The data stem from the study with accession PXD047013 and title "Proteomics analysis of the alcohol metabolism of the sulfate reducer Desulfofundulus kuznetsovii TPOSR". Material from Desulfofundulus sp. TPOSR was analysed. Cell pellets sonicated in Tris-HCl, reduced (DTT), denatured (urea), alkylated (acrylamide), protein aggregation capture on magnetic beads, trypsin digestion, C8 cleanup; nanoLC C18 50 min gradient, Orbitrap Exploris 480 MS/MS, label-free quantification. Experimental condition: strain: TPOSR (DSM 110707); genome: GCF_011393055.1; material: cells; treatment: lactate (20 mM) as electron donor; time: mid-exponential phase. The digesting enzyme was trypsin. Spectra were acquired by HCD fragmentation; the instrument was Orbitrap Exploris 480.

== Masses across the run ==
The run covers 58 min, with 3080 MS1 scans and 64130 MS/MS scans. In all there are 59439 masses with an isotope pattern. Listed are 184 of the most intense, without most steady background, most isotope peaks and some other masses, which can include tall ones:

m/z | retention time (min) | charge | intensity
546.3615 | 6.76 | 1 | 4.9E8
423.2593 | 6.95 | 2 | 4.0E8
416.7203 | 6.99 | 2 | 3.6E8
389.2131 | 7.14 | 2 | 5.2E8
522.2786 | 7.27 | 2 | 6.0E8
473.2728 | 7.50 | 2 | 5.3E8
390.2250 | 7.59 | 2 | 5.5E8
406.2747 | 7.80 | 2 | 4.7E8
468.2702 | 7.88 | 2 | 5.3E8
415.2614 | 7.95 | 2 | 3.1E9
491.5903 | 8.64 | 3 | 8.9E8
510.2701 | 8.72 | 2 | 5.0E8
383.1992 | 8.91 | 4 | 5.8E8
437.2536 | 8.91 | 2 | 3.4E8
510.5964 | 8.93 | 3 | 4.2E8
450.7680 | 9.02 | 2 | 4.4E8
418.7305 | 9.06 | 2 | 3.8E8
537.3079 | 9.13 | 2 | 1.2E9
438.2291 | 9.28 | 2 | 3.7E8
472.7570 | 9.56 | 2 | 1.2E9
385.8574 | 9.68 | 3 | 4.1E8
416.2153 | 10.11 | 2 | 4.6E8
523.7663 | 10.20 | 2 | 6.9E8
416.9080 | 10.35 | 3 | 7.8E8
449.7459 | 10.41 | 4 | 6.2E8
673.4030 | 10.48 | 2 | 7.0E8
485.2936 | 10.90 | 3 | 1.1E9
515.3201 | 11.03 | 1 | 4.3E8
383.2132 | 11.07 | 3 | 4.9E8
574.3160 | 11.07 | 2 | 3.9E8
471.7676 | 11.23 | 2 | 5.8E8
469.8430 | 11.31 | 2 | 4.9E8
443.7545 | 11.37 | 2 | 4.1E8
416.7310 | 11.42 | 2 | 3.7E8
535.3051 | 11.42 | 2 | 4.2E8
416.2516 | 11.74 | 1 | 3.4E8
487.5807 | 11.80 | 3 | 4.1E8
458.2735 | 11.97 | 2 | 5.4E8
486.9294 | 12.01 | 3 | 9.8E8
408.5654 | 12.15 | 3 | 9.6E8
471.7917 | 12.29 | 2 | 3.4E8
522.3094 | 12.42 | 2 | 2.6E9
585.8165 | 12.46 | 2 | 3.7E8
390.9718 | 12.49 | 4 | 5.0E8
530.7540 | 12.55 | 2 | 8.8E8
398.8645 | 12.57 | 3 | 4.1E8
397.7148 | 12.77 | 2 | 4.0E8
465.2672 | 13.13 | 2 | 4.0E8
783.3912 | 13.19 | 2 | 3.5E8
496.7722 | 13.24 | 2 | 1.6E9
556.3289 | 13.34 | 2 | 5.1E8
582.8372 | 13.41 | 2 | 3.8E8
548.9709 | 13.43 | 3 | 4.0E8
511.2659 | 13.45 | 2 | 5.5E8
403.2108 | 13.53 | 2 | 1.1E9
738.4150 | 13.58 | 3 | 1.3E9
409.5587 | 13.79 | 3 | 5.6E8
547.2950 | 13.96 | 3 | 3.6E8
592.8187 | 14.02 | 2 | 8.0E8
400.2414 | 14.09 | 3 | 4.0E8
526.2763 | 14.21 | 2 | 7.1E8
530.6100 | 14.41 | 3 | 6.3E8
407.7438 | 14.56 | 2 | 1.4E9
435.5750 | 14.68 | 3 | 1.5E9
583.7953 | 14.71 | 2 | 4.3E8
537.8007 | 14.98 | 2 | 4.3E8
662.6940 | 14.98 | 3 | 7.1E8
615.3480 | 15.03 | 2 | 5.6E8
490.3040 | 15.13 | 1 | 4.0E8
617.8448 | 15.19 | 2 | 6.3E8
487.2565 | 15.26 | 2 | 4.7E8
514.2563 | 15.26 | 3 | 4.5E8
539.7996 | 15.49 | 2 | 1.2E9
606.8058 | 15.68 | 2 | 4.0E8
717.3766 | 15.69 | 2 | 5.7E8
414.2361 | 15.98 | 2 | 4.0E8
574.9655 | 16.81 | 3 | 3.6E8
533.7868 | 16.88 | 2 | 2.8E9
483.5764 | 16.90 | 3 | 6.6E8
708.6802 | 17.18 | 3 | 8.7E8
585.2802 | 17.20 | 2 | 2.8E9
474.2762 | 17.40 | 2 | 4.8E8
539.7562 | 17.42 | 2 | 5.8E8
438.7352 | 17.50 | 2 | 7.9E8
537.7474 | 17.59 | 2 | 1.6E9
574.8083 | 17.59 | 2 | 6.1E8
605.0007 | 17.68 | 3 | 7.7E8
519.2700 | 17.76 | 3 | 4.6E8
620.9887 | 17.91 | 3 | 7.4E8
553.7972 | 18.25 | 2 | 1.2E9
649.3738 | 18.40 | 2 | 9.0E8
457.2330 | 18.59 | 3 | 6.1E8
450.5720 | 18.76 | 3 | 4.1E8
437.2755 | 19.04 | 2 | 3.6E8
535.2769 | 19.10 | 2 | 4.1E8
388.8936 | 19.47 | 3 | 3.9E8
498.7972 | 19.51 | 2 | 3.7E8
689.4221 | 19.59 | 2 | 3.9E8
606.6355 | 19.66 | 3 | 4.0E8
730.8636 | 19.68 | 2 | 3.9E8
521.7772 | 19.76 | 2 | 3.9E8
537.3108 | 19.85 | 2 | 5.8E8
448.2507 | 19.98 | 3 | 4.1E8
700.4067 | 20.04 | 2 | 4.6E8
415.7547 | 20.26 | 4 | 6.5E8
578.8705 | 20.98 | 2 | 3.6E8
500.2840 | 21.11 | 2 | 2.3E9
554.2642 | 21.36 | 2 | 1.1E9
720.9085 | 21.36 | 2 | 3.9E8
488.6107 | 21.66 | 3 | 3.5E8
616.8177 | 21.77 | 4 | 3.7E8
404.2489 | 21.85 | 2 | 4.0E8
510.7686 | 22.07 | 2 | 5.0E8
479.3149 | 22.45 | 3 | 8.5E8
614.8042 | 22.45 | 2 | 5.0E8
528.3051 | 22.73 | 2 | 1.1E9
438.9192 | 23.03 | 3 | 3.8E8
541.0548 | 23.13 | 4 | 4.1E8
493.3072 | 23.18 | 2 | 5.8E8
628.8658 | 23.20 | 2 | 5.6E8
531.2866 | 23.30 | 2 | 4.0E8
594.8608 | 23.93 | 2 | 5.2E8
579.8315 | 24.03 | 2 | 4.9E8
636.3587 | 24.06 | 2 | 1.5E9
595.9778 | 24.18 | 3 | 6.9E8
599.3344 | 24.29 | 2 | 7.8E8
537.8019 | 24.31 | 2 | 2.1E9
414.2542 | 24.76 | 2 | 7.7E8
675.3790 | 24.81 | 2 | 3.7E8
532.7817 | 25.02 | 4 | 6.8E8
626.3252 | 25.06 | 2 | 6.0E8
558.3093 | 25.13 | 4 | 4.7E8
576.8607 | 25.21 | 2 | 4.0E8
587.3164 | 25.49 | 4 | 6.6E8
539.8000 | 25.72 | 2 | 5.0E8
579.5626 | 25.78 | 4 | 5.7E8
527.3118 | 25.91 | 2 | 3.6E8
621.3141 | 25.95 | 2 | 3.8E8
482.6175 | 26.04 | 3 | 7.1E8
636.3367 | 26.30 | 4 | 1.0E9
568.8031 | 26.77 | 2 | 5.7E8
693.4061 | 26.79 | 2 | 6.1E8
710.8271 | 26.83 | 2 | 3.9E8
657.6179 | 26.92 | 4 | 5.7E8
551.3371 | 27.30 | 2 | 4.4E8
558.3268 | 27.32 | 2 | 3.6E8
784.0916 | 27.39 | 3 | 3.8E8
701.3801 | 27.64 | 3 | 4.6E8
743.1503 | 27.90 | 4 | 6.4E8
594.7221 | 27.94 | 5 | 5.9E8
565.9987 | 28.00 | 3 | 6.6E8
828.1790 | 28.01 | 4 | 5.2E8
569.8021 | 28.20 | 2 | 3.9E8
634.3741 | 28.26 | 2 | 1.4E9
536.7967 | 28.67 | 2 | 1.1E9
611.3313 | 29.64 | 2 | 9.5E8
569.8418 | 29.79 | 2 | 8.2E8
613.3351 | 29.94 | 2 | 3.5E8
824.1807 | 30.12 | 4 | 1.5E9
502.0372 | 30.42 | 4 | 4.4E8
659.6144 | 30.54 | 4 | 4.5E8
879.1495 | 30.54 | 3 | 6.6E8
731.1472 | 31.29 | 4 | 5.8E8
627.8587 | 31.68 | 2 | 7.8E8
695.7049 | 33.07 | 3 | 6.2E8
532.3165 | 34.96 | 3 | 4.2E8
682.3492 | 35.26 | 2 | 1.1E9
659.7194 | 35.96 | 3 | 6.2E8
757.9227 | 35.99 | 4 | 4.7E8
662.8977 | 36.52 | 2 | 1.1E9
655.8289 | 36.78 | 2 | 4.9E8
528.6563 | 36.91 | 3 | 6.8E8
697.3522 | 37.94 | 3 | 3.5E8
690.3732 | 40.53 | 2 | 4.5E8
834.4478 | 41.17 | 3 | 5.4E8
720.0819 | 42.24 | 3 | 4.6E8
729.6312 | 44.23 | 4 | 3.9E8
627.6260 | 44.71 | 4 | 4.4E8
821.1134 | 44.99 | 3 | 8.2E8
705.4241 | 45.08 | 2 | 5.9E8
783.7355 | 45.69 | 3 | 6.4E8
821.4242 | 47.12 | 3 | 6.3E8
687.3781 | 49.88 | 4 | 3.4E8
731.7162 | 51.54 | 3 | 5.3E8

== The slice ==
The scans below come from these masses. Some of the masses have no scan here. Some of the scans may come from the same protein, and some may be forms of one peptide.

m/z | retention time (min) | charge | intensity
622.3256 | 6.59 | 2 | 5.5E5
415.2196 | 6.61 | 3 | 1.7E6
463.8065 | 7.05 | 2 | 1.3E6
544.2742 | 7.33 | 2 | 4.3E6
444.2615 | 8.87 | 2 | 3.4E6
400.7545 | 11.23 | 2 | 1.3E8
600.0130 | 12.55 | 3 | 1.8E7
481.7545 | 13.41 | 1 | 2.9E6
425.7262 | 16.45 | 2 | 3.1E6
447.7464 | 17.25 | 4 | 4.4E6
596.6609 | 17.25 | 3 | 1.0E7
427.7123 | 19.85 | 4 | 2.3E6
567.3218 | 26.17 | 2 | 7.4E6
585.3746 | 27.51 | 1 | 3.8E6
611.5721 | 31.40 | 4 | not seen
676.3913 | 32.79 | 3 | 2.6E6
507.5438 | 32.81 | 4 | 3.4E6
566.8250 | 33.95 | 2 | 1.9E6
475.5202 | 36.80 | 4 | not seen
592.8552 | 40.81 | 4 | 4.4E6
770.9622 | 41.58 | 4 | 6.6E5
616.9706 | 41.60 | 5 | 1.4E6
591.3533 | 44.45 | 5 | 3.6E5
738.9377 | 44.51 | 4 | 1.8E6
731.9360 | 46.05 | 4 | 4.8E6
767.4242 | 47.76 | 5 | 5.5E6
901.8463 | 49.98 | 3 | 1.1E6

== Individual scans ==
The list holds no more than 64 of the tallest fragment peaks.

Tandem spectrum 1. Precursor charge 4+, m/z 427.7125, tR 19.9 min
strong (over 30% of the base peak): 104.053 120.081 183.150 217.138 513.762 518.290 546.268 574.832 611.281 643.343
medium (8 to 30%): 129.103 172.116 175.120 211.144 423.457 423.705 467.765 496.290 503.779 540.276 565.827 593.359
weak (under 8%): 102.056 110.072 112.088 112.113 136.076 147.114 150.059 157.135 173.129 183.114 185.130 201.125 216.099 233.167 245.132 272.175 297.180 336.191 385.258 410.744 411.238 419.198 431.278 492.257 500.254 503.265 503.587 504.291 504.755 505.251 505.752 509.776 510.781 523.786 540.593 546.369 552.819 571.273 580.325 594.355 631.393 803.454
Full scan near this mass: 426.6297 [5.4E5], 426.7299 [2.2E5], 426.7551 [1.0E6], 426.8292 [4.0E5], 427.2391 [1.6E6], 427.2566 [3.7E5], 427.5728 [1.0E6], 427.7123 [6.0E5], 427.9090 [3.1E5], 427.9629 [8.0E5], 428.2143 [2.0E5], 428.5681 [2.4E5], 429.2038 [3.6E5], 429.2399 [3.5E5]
Fragment matches: none
Call: not identified

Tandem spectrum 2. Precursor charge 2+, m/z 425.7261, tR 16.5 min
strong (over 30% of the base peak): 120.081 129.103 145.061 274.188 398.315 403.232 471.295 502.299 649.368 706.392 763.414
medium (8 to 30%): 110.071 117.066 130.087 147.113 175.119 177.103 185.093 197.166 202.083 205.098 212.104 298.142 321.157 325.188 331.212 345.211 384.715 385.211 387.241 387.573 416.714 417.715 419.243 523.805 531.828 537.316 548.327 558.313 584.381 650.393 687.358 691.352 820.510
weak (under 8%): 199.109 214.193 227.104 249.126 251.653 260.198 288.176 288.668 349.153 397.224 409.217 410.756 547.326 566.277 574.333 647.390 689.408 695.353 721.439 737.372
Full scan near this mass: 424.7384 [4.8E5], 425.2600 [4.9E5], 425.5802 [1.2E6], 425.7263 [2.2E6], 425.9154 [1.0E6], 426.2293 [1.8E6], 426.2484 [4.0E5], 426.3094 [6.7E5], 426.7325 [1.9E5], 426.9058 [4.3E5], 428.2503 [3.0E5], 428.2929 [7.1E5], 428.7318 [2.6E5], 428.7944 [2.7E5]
Fragment matches:
mz,ion
502.299,y4
120.081,imm F
706.392,y6
403.232,y3
145.061,b2
274.188,y2
763.414,y7
649.368,y5
117.066,a2
175.119,y1
202.083,b3
177.103,int GF-28
321.157,a4
325.188,y5(2+)
205.098,int GF
349.153,b4
251.653,y4(2+)
Call: SGGFVEVR
Assignment confidence: very strong
From: ATP synthase epsilon chain (atpC, A0A1M6HP96, Desulfofundulus thermosubterraneus)

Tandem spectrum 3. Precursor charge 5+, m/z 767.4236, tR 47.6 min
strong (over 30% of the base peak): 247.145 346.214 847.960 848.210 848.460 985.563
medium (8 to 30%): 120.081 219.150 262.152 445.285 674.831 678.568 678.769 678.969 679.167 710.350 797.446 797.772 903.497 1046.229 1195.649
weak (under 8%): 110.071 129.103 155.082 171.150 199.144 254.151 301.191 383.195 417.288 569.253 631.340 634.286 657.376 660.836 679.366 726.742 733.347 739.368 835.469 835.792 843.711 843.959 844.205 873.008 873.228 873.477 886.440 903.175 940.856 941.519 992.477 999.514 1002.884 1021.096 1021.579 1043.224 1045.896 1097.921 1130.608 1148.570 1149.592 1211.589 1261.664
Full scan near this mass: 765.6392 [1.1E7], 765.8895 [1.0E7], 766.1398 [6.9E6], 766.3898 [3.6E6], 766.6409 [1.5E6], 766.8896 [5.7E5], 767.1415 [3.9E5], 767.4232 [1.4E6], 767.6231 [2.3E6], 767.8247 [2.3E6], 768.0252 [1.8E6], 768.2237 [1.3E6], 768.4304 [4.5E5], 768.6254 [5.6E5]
Fragment matches:
mz,ion
346.214,b3
247.145,b2
985.563,y18(2+)
219.150,a2
120.081,imm F
1046.229,y29(3+) isotope
797.446,y22(3+)
445.285,b4
1195.649,y22(2+)
383.195,int PGVE
417.288,a4
1130.608,b22(2+)
1002.884,y28(3+)
1148.570,y10
254.151,int VPG
657.376,y18(3+)
1097.921,y31(3+)
992.477,y8
110.071,imm H
631.340,y11(2+)
1045.896,y29(3+)
726.742,y20(3+)
1261.664,y11
940.856,y26(3+)
Call: FVVVPGVEGELGFLPDHAPLVSALKIGVM[+15.9949]KVQED[+14.0157]GR
Assignment confidence: very weak
Could also be: FVVVPGVEGELGFLPDHAPLVSALKIGVM[+15.9949]KVQE[+14.0157]DGR (very weak); FVVVPGVEGELGFLPDHAPLVSALKIGVM[+15.9949]K[+14.0157]VQEDGR (very weak)
From: ATP synthase epsilon chain (atpC, A0A1M6HP96, Desulfofundulus thermosubterraneus), if the peptide is right

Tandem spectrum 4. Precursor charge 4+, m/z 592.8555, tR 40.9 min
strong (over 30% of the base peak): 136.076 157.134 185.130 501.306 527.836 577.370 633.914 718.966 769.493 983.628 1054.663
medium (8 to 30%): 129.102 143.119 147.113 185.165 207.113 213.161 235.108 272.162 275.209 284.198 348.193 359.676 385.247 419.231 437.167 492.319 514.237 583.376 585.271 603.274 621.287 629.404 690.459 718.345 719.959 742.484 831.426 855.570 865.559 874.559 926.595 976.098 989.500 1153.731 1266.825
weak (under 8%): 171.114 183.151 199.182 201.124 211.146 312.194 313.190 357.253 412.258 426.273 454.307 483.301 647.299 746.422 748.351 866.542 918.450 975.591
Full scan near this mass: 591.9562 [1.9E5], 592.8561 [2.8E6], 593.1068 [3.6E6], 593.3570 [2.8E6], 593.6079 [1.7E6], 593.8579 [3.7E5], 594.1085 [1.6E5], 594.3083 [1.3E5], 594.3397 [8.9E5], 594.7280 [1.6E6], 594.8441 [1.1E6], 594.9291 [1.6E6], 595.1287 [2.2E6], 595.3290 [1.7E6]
Fragment matches:
mz,ion
577.370,y11(2+)
157.134,a2
136.076,imm Y
769.493,y15(2+)
633.914,y12(2+)
527.836,y10(2+)
1054.663,y10
185.130,b2
983.628,y9
718.966,y14(2+)
501.306,y4
1153.731,y11
207.113,int YA-28
272.162,int LTG
235.108,int YA
742.484,y6
621.287,b6
129.102,y1-18
874.559,y17(2+)
865.559,y17-18(2+)
629.404,y5
348.193,b3
603.274,b6-18
492.319,y9(2+)
185.165,int IV-28
275.209,y2
147.113,y1
437.167,int YASD
855.570,y7
583.376,y17(3+)
284.198,int GLI
718.345,b7
385.247,y11(3+)
143.119,int GL-28
690.459,y13(2+)
213.161,int IV
926.595,y8
976.098,y19(2+) isotope
989.500,b10
419.231,b4
831.426,b8
1266.825,y12
211.146,int PL
183.151,int PL-28
975.591,y19(2+)
171.114,int GL
313.190,int AGAL
312.194,int PLT
483.301,y4-18
Call: ALYASDPLTGLIVAGALIKPEKK
Assignment confidence: very strong
From: HD/PDEase domain-containing protein (SAMN02745219_00602, A0A1M6C5E8, Desulfofundulus thermosubterraneus)

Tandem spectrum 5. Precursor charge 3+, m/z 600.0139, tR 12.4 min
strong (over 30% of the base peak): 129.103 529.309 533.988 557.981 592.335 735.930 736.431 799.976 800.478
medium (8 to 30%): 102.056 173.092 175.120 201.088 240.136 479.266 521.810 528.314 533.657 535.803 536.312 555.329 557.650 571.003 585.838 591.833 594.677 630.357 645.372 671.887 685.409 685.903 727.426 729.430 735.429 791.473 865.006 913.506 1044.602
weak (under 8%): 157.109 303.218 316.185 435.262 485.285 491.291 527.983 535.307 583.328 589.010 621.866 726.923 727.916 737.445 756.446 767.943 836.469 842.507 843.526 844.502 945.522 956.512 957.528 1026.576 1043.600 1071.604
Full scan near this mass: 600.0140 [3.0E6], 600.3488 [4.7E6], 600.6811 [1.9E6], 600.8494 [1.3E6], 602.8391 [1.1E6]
Fragment matches:
mz,ion
129.103,y1-18
529.309,y4
173.092,a2
630.357,y5
729.430,y6
201.088,b2
735.429,y12(2+)
102.056,imm E
727.426,y12-17(2+) isotope
726.923,y12-17(2+)
535.307,b9(2+)
303.218,y2
842.507,y7
956.512,b8
Call: AEKTQRLEIVTPERK
Assignment confidence: strong
From: ATP synthase epsilon chain (atpC, A0A1M6HP96, Desulfofundulus thermosubterraneus)

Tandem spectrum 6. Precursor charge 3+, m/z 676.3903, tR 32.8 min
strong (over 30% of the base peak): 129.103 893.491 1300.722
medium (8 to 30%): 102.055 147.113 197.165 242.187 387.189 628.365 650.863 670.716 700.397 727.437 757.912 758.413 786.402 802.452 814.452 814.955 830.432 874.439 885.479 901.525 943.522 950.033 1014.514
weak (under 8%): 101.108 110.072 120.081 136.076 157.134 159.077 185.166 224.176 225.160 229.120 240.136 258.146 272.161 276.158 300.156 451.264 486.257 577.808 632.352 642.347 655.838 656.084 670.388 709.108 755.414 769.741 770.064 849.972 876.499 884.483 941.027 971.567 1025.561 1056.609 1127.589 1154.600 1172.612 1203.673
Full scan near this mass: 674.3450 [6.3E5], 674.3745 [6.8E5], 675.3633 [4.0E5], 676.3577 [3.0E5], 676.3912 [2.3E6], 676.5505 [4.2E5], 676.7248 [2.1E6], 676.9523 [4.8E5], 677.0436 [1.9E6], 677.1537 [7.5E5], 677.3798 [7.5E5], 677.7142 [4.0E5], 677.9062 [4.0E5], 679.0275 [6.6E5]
Fragment matches:
mz,ion
129.103,y1-18
1300.722,y10
893.491,y15(2+)
650.863,y10(2+)
950.033,y16(2+)
670.716,prec-17(3+)
700.397,y11(2+)
387.189,int SAID
727.437,b7
943.522,y7
814.955,y13(2+) isotope
758.413,y12(2+) isotope
628.365,b6
242.187,b2
757.912,y12(2+)
147.113,y1
814.452,y13(2+)
102.055,imm E
830.432,y6
1056.609,y8
849.972,y14(2+)
258.146,y2-18
120.081,imm F
224.176,b2-18
101.108,a1
276.158,y2
300.156,int AID
110.072,imm H
876.499,b15(2+)
159.077,int SA
272.161,int LSA
670.388,prec-18(3+)
229.120,int ID
941.027,b16(2+)
884.483,y15-18(2+)
1203.673,y9
971.567,b9
225.160,b2-17
642.347,y10-17(2+)
Call: KLSAIDVPFLLNRFHEK
Assignment confidence: very strong
From: HD/PDEase domain-containing protein (SAMN02745219_00602, A0A1M6C5E8, Desulfofundulus thermosubterraneus)

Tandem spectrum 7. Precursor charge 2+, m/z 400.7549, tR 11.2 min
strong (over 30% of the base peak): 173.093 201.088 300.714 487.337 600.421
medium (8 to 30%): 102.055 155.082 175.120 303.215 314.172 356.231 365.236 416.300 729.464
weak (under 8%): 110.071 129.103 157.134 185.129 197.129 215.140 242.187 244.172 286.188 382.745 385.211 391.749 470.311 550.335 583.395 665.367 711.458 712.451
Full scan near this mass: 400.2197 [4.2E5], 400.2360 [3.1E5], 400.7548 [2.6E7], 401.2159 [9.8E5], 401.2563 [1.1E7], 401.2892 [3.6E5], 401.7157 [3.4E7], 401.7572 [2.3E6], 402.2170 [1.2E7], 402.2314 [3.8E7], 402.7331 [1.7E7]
Fragment matches:
mz,ion
600.421,y5
487.337,y4
201.088,b2
173.093,a2
300.714,y5(2+)
416.300,y3
356.231,y6-18(2+)
175.120,y1
365.236,y6(2+)
102.055,imm E
729.464,y6
314.172,b3
303.215,y2
244.172,y4(2+)
583.395,y5-17
157.134,int LA-28
185.129,int LA
385.211,b4
711.458,y6-18
470.311,y4-17
286.188,y2-17
242.187,int LK
391.749,prec-18(2+)
Call: AELALKR
Assignment confidence: very strong
From: ATP synthase epsilon chain (atpC, A0A1M6HP96, Desulfofundulus thermosubterraneus)

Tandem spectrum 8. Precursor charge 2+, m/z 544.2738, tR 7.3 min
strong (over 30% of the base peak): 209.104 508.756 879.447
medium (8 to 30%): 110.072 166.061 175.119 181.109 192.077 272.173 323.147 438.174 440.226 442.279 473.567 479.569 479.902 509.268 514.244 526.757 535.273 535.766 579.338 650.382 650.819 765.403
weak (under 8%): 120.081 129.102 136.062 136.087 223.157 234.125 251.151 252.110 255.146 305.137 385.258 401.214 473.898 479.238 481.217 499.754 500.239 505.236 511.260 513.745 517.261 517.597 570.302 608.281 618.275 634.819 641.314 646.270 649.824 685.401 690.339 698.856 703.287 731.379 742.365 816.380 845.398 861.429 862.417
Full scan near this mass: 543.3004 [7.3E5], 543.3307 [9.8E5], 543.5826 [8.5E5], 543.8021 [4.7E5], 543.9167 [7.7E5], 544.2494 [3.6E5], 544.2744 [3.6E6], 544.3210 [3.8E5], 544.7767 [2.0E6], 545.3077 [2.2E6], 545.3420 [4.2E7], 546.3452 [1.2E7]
Fragment matches:
mz,ion
879.447,y8
209.104,b2
508.756,y9(2+)
765.403,y7
650.382,y6
579.338,y5
110.072,imm H
442.279,y4
181.109,a2
272.173,y2
438.174,b4
535.766,prec-17(2+)
440.226,y8(2+)
535.273,prec-18(2+)
175.119,y1
323.147,b3
862.417,y8-17
500.239,y9-17(2+)
816.380,b8
255.146,y2-17
646.270,b6
703.287,b7
385.258,y3
618.275,a6
252.110,int HN
499.754,y9-18(2+)
305.137,b3-18
861.429,y8-18
Call: AHNDAHGLPR
Assignment confidence: very strong
From: HD/PDEase domain-containing protein (SAMN02745219_00602, A0A1M6C5E8, Desulfofundulus thermosubterraneus)

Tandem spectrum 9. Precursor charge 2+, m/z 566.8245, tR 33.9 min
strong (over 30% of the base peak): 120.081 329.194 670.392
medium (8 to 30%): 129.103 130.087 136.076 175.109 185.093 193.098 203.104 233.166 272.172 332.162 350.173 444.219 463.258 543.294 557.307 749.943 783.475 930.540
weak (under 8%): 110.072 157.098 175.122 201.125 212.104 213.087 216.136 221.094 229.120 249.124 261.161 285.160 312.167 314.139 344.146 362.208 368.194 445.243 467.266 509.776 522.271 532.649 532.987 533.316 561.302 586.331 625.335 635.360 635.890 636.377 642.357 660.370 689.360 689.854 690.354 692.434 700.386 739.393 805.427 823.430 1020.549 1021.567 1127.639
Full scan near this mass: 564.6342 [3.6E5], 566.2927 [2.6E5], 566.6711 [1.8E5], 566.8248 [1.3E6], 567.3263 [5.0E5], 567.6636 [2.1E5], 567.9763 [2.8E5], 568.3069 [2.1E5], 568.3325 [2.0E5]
Fragment matches:
mz,ion
329.194,y3
670.392,y6
120.081,imm F
557.307,y5
332.162,b3-18
783.475,y7
930.540,y8
185.093,b2-18
350.173,b3
233.166,int FL-28
463.258,b4
203.104,b2
444.219,y4
175.109,a2
261.161,int FL
175.122,y1
213.087,int DP
312.167,y3-17
445.243,b4-18
201.125,int ID-28
229.120,int ID
249.124,int TF
362.208,int TFL
Call: TTFLLIDPGR
Assignment confidence: very strong
From: Uncharacterized protein (GFC01_08205, A0A6N7IQF1, Desulfofundulus thermobenzoicus)

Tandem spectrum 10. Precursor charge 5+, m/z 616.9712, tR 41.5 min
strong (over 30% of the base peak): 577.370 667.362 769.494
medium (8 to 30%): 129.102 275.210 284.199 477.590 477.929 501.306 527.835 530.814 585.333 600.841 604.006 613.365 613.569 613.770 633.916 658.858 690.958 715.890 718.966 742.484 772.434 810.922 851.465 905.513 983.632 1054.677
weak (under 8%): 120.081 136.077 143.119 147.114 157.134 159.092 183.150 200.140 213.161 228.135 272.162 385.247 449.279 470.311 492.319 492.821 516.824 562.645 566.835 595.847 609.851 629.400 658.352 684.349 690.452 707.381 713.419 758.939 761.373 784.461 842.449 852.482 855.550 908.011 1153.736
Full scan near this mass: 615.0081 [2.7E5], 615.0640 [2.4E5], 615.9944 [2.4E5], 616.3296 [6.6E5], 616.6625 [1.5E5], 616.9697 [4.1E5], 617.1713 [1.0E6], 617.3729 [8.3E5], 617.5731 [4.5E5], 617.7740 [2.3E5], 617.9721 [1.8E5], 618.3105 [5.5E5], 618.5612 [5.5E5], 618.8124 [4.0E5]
Against scan 4, the neutral mass is about 712.43 Da heavier. Recurring here: that scan's y10(2+), y11, y11(2+), y11(3+), y12(2+), y13(2+), y14(2+) and y15(2+).
Fragment matches:
mz,ion
667.362,b12(2+)
577.370,y11(2+)
769.494,y15(2+)
633.916,y12(2+)
718.966,y14(2+)
527.835,y10(2+)
772.434,b14(2+)
501.306,y4
129.102,y1-18
1054.677,y10
851.465,b16(2+)
477.929,b13(3+) isotope
715.890,b13(2+)
983.632,y9
613.569,prec-17(5+)
530.814,b9(2+)
613.365,prec-18(5+)
600.841,b11-18(2+)
275.210,y2
585.333,b5
613.770,prec-17(5+) isotope
477.590,b13(3+)
690.958,y13(2+) isotope
284.199,int GLI
658.858,b12-17(2+)
742.484,y6
272.162,int LTG
136.077,imm Y
629.400,y5
609.851,b11(2+)
784.461,b7
492.821,y9(2+) isotope
385.247,y11(3+)
228.135,int VAG
658.352,b12-18(2+)
213.161,int IV
492.319,y9(2+)
1153.736,y11
908.011,b17(2+)
690.452,y13(2+)
449.279,b8(2+)
200.140,int KA
842.449,b16-18(2+)
707.381,b13-17(2+)
713.419,b6
470.311,b4
147.114,y1
Call: RSLLDKALYASDPLTGLIVAGALIKPEKK
Assignment confidence: very strong
From: HD/PDEase domain-containing protein (SAMN02745219_00602, A0A1M6C5E8, Desulfofundulus thermosubterraneus)

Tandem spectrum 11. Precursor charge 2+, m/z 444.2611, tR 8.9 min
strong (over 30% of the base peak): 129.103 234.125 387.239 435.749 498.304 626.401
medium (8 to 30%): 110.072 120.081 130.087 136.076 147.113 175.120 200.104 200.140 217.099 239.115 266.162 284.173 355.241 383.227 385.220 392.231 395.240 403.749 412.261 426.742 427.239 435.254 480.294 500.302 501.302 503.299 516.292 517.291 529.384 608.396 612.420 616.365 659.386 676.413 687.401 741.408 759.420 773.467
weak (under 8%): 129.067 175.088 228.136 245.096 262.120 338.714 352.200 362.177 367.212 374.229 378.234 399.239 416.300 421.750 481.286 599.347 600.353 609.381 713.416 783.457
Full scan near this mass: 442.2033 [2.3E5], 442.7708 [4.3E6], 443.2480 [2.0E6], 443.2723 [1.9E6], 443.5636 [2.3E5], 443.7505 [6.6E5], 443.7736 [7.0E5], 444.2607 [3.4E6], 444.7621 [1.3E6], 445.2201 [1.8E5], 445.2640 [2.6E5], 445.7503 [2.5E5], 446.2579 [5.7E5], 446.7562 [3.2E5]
Fragment matches:
mz,ion
387.239,y6(2+)
129.103,y1-18
234.125,a2
626.401,y5
435.749,prec-17(2+)
498.304,y4
120.081,imm F
435.254,prec-18(2+)
480.294,y4-18
773.467,y6
147.113,y1
130.087,y1-17
608.396,y5-18
110.072,imm H
385.220,y3
284.173,y2
741.408,b6
266.162,y2-18
503.299,b4
239.115,int TH
262.120,b2
367.212,y3-18
378.234,y6-18(2+)
245.096,b2-17
609.381,y5-17
352.200,int LTH
713.416,a6
Call: NFKLTHK
Assignment confidence: very strong
From: Uncharacterized protein (GFC01_11820, A0A6N7IS86, Desulfofundulus thermobenzoicus)

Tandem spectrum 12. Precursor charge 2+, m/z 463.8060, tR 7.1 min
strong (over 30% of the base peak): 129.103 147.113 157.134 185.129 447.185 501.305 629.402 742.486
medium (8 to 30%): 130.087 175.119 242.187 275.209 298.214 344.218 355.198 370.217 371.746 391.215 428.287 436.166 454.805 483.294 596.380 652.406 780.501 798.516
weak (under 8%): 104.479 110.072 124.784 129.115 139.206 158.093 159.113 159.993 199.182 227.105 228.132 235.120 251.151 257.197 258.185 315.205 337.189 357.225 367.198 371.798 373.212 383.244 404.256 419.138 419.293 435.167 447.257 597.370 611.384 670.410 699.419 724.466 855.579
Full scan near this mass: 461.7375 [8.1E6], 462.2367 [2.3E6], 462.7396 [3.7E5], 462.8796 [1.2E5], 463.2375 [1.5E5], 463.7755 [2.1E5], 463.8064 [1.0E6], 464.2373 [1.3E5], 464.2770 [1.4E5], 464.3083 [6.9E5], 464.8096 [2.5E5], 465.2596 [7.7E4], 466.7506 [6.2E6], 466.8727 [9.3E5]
Against scan 4, this peptide measures about 1441.80 Da lighter. Shared peaks include scan 4's b2, y1, y2, y4, y5 and y6.
Fragment matches:
mz,ion
129.103,y1-18
501.305,y4
157.134,a2
742.486,y6
629.402,y5
185.129,b2
147.113,y1
275.209,y2
355.198,int KPE
371.746,y6(2+)
428.287,y7(2+)
483.294,y4-18
130.087,y1-17
242.187,int IK
652.406,b6
298.214,b3
454.805,prec-18(2+)
780.501,b7
611.384,y5-18
227.105,int PE
315.205,y5(2+)
257.197,y2-18
337.189,int KPE-18
404.256,y3
258.185,y2-17
Call: ALIKPEKK
Assignment confidence: very strong
From: HD/PDEase domain-containing protein (SAMN02745219_00602, A0A1M6C5E8, Desulfofundulus thermosubterraneus)

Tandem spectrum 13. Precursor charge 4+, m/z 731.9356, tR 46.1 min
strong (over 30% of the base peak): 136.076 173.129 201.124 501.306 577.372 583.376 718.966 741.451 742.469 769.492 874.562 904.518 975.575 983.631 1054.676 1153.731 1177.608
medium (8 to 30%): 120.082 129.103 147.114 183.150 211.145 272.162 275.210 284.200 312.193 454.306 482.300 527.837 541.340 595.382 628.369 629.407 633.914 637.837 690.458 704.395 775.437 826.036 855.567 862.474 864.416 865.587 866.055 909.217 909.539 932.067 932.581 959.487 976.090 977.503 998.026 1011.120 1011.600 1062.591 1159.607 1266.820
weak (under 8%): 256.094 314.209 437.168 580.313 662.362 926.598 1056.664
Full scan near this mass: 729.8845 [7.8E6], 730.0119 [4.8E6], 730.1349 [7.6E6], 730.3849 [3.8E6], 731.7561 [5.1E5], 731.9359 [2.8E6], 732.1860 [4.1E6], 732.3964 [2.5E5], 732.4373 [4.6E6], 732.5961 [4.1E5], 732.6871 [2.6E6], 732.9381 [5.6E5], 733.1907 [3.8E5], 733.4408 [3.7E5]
Relative to scan 10, this peptide measures about 156.11 Da lighter. Recurring here: scan 10's y10, y10(2+), y11, y11(2+), y12(2+), y13(2+), y14(2+) and y15(2+). Moved by the same mass, divided by the ion's charge: that scan's b4 to 314.209 (b3 here), b7 to 628.369 (b6 here), b13(2+) to 637.837 (b12(2+) here).
Fragment matches:
mz,ion
874.562,y17(2+)
769.492,y15(2+)
173.129,a2
583.376,y17(3+)
718.966,y14(2+)
201.124,b2
1177.608,b11
577.372,y11(2+)
741.451,b7
136.076,imm Y
983.631,y9
1054.676,y10
501.306,y4
1153.731,y11
975.575,prec(3+)
904.518,b8
183.150,int PL-28
129.103,y1-18
629.407,y5
211.145,int PL
826.036,y16(2+)
628.369,b6
633.914,y12(2+)
866.055,y17-17(2+)
855.567,y7
312.193,int PLT
482.300,int PLTGL
595.382,int PLTGLI
690.458,y13(2+)
275.210,y2
272.162,int LTG
1266.820,y12
147.114,y1
932.067,y18(2+)
527.837,y10(2+)
1011.120,y20(2+)
637.837,b12(2+)
1062.591,b10
284.200,int GLI
1159.607,b11-18
926.598,y8
314.209,b3
437.168,int YASD
580.313,b11-18(2+)
Call: SLLDKALYASDPLTGLIVAGALIKPEKK
Assignment confidence: very strong
From: HD/PDEase domain-containing protein (SAMN02745219_00602, A0A1M6C5E8, Desulfofundulus thermosubterraneus)

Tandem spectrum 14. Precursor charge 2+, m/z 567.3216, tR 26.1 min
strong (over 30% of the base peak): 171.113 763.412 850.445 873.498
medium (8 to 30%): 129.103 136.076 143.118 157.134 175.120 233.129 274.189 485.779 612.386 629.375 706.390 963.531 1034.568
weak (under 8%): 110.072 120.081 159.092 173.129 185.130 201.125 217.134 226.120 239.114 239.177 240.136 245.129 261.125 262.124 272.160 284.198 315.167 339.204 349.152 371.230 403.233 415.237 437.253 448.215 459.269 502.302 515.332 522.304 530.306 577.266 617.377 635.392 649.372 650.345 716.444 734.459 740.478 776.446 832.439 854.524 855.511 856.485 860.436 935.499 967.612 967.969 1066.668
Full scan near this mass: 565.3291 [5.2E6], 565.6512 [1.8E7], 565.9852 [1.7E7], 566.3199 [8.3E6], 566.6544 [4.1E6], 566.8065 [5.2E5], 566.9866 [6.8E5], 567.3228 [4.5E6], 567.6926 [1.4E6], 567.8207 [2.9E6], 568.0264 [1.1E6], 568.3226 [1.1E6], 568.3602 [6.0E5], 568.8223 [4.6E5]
Compared with scan 2, the neutral mass is about 283.19 Da heavier. The peaks in common include that scan's y1, y2, y3, y4, y5, y6 and y7.
Fragment matches:
mz,ion
850.445,y8
763.412,y7
171.113,b2
963.531,y9
143.118,a2
706.390,y6
175.120,y1
274.189,y2
1034.568,y10
157.134,int AI-28
284.198,b3
201.125,int IS
173.129,int IS-28
502.302,y4
185.130,int AI
649.372,y5
120.081,imm F
403.233,y3
832.439,y8-18
272.160,int AIS
371.230,b4
315.167,int ISGG
349.152,int SGGF
Call: VAISGGFVEVR
Assignment confidence: very strong
From: ATP synthase epsilon chain (atpC, A0A1M6HP96, Desulfofundulus thermosubterraneus)
Probably co-isolated: HTLAVLVLNKPGVLAR/3 at m/z 567.69, with b2 239.114, y5 515.332, b5 522.304, y6 612.386, b6 635.392, b7 734.459, y7 740.478, y8 854.524, y9 967.612

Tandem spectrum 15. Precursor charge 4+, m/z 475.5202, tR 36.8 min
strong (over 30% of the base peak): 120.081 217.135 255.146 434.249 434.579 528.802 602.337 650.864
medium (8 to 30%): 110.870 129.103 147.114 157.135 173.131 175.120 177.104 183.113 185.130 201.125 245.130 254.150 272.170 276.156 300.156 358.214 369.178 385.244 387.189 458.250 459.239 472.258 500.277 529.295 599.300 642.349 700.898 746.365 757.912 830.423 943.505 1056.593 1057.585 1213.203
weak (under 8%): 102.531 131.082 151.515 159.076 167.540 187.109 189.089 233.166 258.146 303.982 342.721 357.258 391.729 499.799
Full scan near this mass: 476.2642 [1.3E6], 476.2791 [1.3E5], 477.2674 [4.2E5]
Against scan 6, the neutral mass is about 128.10 Da lighter. Recurring here: scan 6's y1, y2, y6, y7, y8, y10(2+) and y12(2+). Shifted by that mass: that scan's b6 to 500.277 (b5 here).
Fragment matches:
mz,ion
650.864,y10(2+)
602.337,y9(2+)
528.802,y8(2+)
434.249,y10(3+)
217.135,int PF-28
120.081,imm F
500.277,b5
157.135,int AI-28
387.189,int SAID
830.423,y6
254.150,b3-18
245.130,int PF
642.349,y10-17(2+)
472.258,y7(2+)
943.505,y7
201.125,b2
276.156,y2
757.912,y12(2+)
1056.593,y8
358.214,int PFL
129.103,y1-18
385.244,b4
147.114,y1
173.131,a2
185.130,int AI
183.113,b2-18
300.156,int AID
258.146,y2-18
131.082,int SA-28
159.076,int SA
Call: LSAIDVPFLLNRFHEK
Assignment confidence: very strong
From: HD/PDEase domain-containing protein (SAMN02745219_00602, A0A1M6C5E8, Desulfofundulus thermosubterraneus)

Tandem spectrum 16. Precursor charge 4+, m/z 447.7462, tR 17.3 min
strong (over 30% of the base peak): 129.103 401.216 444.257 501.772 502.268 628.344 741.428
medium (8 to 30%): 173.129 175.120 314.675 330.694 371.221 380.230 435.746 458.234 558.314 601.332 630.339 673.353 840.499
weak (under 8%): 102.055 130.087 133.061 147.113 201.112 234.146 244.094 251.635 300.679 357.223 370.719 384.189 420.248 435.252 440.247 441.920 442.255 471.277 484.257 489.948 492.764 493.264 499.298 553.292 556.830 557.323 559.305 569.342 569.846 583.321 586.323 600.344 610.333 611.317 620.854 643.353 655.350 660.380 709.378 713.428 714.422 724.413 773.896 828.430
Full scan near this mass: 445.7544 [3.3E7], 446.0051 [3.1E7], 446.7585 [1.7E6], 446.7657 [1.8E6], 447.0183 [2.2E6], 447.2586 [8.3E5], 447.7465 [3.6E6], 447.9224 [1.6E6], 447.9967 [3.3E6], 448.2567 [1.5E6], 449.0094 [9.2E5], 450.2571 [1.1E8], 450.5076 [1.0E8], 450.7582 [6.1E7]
Fragment matches:
mz,ion
502.268,y4
401.216,y3
601.332,y5
175.120,y1
643.353,b11(2+)
201.112,y3(2+)
556.830,y9(2+)
620.854,y10(2+)
714.422,y6
102.055,imm E
251.635,y4(2+)
484.257,y4-18
384.189,y3-17
583.321,y5-18
499.298,int TQRL
Call: MADKTQRLEIVTPER picked at isotope +1
Assignment confidence: very strong
From: a variant or close relative of ATP synthase epsilon chain (atpC, A0A1M6HP96, Desulfofundulus thermosubterraneus)

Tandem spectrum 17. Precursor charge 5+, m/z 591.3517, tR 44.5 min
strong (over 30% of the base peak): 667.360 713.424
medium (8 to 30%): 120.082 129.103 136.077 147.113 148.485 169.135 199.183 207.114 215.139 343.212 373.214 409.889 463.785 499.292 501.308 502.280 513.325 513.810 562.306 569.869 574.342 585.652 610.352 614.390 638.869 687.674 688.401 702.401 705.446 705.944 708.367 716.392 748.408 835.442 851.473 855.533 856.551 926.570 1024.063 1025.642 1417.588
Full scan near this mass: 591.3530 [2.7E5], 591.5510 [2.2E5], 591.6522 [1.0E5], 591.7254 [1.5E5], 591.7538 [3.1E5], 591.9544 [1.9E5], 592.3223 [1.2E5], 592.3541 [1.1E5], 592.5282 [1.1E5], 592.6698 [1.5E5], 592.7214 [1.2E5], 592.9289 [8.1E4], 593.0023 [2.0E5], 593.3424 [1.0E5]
Against scan 10, this peptide measures about 128.10 Da lighter. The peaks in common include scan 10's b6, b12(2+), b16(2+) and y1. Moved by the same mass: that scan's y4 to 373.214 (y3 here), y5 to 501.308 (y4 here), y6 to 614.390 (y5 here), y9 to 855.533 (y8 here), y10 to 926.570 (y9 here).
Fragment matches:
mz,ion
667.360,b12(2+)
713.424,b6
513.325,y10(2+)
136.077,imm Y
463.785,y9(2+)
855.533,y8
926.570,y9
705.944,y14(2+) isotope
705.446,y14(2+)
129.103,y1-18
373.214,y3
1025.642,y10
215.139,int LT
569.869,y11(2+)
501.308,y4
851.473,b16(2+)
614.390,y5
147.113,y1
Call: RSLLDKALYASDPLTGLIVAGALIKPEK
Assignment confidence: strong
From: HD/PDEase domain-containing protein (SAMN02745219_00602, A0A1M6C5E8, Desulfofundulus thermosubterraneus)

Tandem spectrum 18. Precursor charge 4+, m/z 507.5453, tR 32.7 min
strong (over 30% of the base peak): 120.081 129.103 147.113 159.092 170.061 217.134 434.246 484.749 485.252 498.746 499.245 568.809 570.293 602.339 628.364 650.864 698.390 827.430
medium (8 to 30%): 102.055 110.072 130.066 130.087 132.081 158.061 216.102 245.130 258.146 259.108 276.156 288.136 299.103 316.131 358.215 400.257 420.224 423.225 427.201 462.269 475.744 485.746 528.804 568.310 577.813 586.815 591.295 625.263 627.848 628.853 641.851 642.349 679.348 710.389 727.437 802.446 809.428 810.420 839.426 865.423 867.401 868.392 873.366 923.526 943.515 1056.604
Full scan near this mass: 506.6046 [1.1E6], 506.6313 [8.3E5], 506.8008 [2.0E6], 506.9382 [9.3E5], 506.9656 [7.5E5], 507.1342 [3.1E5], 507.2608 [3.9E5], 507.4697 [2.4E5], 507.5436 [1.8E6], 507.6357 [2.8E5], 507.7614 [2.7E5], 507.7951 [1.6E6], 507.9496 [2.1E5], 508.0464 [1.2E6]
Same neutral mass as scan 6, in a different charge state and at about the same time. Recurring here: scan 6's b6, b7, y1, y2, y7, y8 and y10(2+).
Fragment matches:
mz,ion
628.364,b6
650.864,y10(2+)
120.081,imm F
129.103,y1-18
147.113,y1
602.339,y9(2+)
434.246,y10(3+)
130.066,y2-17(2+)
642.349,y10-17(2+)
258.146,y2-18
276.156,y2
130.087,y1-17
528.804,y8(2+)
400.257,b4
727.437,b7
102.055,imm E
641.851,y10-18(2+)
1056.604,y8
110.072,imm H
943.515,y7
358.215,int PFL
Call: KLSAIDVPFLLNRFHEK
Assignment confidence: very strong
From: HD/PDEase domain-containing protein (SAMN02745219_00602, A0A1M6C5E8, Desulfofundulus thermosubterraneus)

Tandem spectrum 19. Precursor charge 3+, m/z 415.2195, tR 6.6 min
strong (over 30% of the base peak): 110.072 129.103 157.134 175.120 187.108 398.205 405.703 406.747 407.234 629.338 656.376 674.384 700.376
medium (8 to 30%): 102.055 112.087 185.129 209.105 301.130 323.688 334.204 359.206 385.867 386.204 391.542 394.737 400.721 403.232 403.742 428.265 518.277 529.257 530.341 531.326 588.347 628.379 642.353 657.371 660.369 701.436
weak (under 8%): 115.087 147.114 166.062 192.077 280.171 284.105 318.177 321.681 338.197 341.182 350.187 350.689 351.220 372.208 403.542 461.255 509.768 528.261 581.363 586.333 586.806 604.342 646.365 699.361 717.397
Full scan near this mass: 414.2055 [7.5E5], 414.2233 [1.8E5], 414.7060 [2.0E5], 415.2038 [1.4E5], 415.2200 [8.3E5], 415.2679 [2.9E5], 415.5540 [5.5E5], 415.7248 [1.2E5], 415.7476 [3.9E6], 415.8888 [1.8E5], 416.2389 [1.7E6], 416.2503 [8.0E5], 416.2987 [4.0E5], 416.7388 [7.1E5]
Relative to scan 8, the neutral mass is about 156.10 Da heavier. The peaks in common include scan 8's b2 and y1. Shifted by that mass, divided by the ion's charge: scan 8's y8(2+) to 518.277 (y9(2+) here), y9(2+) to 586.806 (y10(2+) here).
Fragment matches:
mz,ion
175.120,y1
110.072,imm H
518.277,y9(2+)
391.542,y10(3+)
209.105,b2
112.087,imm R-17
403.742,y7(2+)
461.255,y8(2+)
509.768,y9-17(2+)
586.806,y10(2+)
Call: AHNDAHGLPRR
Assignment confidence: very strong
From: HD/PDEase domain-containing protein (SAMN02745219_00602, A0A1M6C5E8, Desulfofundulus thermosubterraneus)

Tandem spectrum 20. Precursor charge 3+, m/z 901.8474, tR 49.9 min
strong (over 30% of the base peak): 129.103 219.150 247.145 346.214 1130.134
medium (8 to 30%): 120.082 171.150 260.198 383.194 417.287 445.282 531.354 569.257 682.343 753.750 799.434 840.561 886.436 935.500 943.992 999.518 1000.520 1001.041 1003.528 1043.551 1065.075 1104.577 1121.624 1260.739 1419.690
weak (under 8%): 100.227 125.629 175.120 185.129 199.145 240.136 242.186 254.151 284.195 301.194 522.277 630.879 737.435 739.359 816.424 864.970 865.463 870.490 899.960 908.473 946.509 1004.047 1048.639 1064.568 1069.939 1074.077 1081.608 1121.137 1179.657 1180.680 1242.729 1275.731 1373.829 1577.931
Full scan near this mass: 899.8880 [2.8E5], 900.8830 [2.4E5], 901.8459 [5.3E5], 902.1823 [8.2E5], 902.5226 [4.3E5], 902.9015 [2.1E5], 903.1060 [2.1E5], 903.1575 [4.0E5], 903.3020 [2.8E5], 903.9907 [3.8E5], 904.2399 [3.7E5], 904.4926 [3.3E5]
Fragment matches:
mz,ion
346.214,b3
247.145,b2
1130.134,y22(2+)
219.150,a2
1260.739,y12
120.082,imm F
840.561,y8
260.198,y2
383.194,int PGVE
445.282,b4
569.257,int PGVEGE
417.287,a4
531.354,y5
171.150,int VV-28
1121.624,y22-17(2+)
1577.931,y15
199.145,int VV
1121.137,y22-18(2+)
254.151,int VPG
1179.657,y23(2+)
1373.829,y13
1048.639,y10
1081.608,y21(2+)
185.129,int AL
630.879,y12(2+)
242.186,y2-18
1242.729,y12-18
Call: FVVVPGVEGELGFLPDHAPLVSALKI
Assignment confidence: strong
From: ATP synthase epsilon chain (atpC, A0A1M6HP96, Desulfofundulus thermosubterraneus)

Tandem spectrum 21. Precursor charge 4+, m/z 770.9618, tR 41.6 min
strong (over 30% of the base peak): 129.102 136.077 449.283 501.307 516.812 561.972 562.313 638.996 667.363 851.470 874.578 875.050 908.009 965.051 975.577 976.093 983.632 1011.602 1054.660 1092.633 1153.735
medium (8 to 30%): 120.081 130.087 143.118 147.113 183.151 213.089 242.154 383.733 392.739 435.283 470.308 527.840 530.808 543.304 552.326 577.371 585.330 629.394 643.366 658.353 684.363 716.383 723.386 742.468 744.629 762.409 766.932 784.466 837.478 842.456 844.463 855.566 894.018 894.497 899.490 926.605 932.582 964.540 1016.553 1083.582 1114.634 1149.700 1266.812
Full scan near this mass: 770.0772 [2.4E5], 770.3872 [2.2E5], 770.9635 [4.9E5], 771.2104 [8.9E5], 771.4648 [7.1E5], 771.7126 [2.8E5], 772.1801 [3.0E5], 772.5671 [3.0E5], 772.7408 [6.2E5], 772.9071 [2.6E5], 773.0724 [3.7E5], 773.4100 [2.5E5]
Same neutral mass as scan 10, at another charge and at about the same time. The peaks in common include that scan's y4, y5, y6, y9, y10, y10(2+), y11 and y11(2+).
Fragment matches:
mz,ion
908.009,b17(2+)
851.470,b16(2+)
667.363,b12(2+)
983.632,y9
1054.660,y10
129.102,y1-18
1153.735,y11
1092.633,y21(2+)
501.307,y4
136.077,imm Y
449.283,b8(2+)
975.577,y19(2+)
842.456,b16-18(2+)
629.394,y5
392.739,b7(2+)
643.366,b18(3+)
784.466,b7
147.113,y1
383.733,b7-18(2+)
855.566,y7
585.330,b5
527.840,y10(2+)
964.540,b18(2+)
926.605,y8
470.308,b4
577.371,y11(2+)
1114.634,b10-17
1266.812,y12
899.490,b17-17(2+)
530.808,b9(2+)
742.468,y6
658.353,b12-18(2+)
130.087,y1-17
242.154,y4-18(2+)
Call: RSLLDKALYASDPLTGLIVAGALIKPEKK
Assignment confidence: very strong
From: HD/PDEase domain-containing protein (SAMN02745219_00602, A0A1M6C5E8, Desulfofundulus thermosubterraneus)

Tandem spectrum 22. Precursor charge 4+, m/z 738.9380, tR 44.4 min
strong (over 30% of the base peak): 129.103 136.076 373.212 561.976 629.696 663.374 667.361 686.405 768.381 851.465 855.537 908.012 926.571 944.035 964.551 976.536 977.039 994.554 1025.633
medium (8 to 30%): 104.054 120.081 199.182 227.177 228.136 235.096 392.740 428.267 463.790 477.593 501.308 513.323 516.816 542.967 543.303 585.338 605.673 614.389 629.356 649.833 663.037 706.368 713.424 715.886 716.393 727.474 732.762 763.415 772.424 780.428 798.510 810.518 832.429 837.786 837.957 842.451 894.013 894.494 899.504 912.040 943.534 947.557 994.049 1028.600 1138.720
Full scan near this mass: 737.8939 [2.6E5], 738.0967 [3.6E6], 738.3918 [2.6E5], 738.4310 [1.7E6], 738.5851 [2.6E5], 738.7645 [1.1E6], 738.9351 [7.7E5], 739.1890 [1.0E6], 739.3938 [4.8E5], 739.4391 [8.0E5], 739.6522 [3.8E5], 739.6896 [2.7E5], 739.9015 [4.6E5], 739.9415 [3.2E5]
Same neutral mass as scan 17, at another charge and at about the same time. Shared peaks include scan 17's y3, y4, y5, y8, y9, y9(2+), y10 and y10(2+).
Fragment matches:
mz,ion
851.465,b16(2+)
855.537,y8
926.571,y9
908.012,b17(2+)
1025.633,y10
129.103,y1-18
667.361,b12(2+)
136.076,imm Y
373.212,y3
964.551,b18(2+)
842.451,b16-18(2+)
810.518,y16(2+)
501.308,y4
713.424,b6
716.393,b13(2+) isotope
513.323,y10(2+)
585.338,b5
199.182,int LL-28
772.424,b14(2+)
727.474,y6
605.673,b17(3+)
1138.720,y11
227.177,int LL
1028.600,y20(2+)
899.504,b17-17(2+)
763.415,b14-18(2+)
715.886,b13(2+)
614.389,y5
392.740,b7(2+)
798.510,y7
463.790,y9(2+)
428.267,y8(2+)
228.136,int VAG
477.593,b13(3+)
Call: RSLLDKALYASDPLTGLIVAGALIKPEK
Assignment confidence: very strong
From: HD/PDEase domain-containing protein (SAMN02745219_00602, A0A1M6C5E8, Desulfofundulus thermosubterraneus)

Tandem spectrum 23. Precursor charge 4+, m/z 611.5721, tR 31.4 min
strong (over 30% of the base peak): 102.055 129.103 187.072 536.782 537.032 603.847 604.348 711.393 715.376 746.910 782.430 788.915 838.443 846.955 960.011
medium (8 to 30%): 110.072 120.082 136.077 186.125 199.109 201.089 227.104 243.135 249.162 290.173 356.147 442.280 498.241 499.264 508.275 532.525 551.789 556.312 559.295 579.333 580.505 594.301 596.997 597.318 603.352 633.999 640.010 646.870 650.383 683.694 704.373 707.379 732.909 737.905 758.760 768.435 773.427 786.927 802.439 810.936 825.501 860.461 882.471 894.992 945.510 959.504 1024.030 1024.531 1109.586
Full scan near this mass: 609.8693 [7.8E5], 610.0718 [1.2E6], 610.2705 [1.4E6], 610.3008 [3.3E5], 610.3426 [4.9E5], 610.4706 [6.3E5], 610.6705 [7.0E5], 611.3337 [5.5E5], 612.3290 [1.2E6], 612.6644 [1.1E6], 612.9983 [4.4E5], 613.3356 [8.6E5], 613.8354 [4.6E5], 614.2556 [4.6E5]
Against scan 8, the neutral mass is about 1355.73 Da heavier. Shared peaks include that scan's y4, y5 and y6.
Fragment matches:
mz,ion
537.032,y19(4+) isotope
536.782,y19(4+)
788.915,y14(2+)
838.443,y15(2+)
102.055,a1
715.376,y19(3+)
960.011,y17(2+) isotope
187.072,b2
959.504,y17(2+)
707.379,y13(2+)
110.072,imm H
136.077,imm Y
356.147,int PEE
1024.531,y18(2+) isotope
640.010,y17(3+)
894.992,y16(2+)
559.295,y15(3+)
1024.030,y18(2+)
442.280,y4
290.173,y5(2+)
579.333,y5
596.997,y16(3+)
650.383,y6
Call: EGLPEEIVYAVRAHNDAHGLPR
Assignment confidence: very strong
From: HD/PDEase domain-containing protein (SAMN02745219_00602, A0A1M6C5E8, Desulfofundulus thermosubterraneus)

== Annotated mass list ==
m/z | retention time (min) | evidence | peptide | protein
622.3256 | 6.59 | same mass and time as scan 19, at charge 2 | AHNDAHGLPRR | HD/PDEase domain-containing protein (A0A1M6C5E8)
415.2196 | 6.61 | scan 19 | AHNDAHGLPRR | HD/PDEase domain-containing protein (A0A1M6C5E8)
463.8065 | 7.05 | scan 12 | ALIKPEKK | HD/PDEase domain-containing protein (A0A1M6C5E8)
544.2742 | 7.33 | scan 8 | AHNDAHGLPR | HD/PDEase domain-containing protein (A0A1M6C5E8)
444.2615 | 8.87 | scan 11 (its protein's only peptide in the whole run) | NFKLTHK | Uncharacterized protein (A0A6N7IS86) (rests on one peptide)
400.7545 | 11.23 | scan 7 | AELALKR | atpC
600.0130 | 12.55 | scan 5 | AEKTQRLEIVTPERK | atpC
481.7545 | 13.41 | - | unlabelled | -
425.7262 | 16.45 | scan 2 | SGGFVEVR | atpC
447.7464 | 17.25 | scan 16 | MADKTQRLEIVTPER picked at isotope +1 | a variant or close relative of atpC
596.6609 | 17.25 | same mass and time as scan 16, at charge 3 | MADKTQRLEIVTPER picked at isotope +1 | a variant or close relative of atpC
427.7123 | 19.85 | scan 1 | unlabelled | -
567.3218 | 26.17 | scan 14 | VAISGGFVEVR | atpC
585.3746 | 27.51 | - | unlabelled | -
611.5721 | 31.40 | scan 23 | EGLPEEIVYAVRAHNDAHGLPR | HD/PDEase domain-containing protein (A0A1M6C5E8)
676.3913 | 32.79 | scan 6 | KLSAIDVPFLLNRFHEK | HD/PDEase domain-containing protein (A0A1M6C5E8)
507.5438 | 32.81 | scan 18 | KLSAIDVPFLLNRFHEK | HD/PDEase domain-containing protein (A0A1M6C5E8)
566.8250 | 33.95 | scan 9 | TTFLLIDPGR | Uncharacterized protein (A0A6N7IQF1)
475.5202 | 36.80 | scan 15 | LSAIDVPFLLNRFHEK | HD/PDEase domain-containing protein (A0A1M6C5E8)
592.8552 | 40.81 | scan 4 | ALYASDPLTGLIVAGALIKPEKK | HD/PDEase domain-containing protein (A0A1M6C5E8)
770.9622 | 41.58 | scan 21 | RSLLDKALYASDPLTGLIVAGALIKPEKK | HD/PDEase domain-containing protein (A0A1M6C5E8)
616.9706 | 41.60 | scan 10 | RSLLDKALYASDPLTGLIVAGALIKPEKK | HD/PDEase domain-containing protein (A0A1M6C5E8)
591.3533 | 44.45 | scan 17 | RSLLDKALYASDPLTGLIVAGALIKPEK | HD/PDEase domain-containing protein (A0A1M6C5E8)
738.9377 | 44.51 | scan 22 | RSLLDKALYASDPLTGLIVAGALIKPEK | HD/PDEase domain-containing protein (A0A1M6C5E8)
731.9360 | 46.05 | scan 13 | SLLDKALYASDPLTGLIVAGALIKPEKK | HD/PDEase domain-containing protein (A0A1M6C5E8)
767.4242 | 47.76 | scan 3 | FVVVPGVEGELGFLPDHAPLVSALKIGVM[+15.9949]KVQED[+14.0157]GR (only a guess) | atpC, if the peptide is right
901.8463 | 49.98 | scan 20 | FVVVPGVEGELGFLPDHAPLVSALKI | atpC

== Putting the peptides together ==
- Scans 2, 5, 7, 14, 16 and 20: 6 peptides of ATP synthase epsilon chain (atpC, A0A1M6HP96, Desulfofundulus thermosubterraneus) or of its close relatives. Scan 3 may belong here too.
- Scans 4, 6, 8, 10, 12, 13, 15, 17, 18, 19, 21, 22 and 23: 10 peptides of HD/PDEase domain-containing protein (SAMN02745219_00602, A0A1M6C5E8, Desulfofundulus thermosubterraneus). These scans cover residues 76-142 of its 183 residues.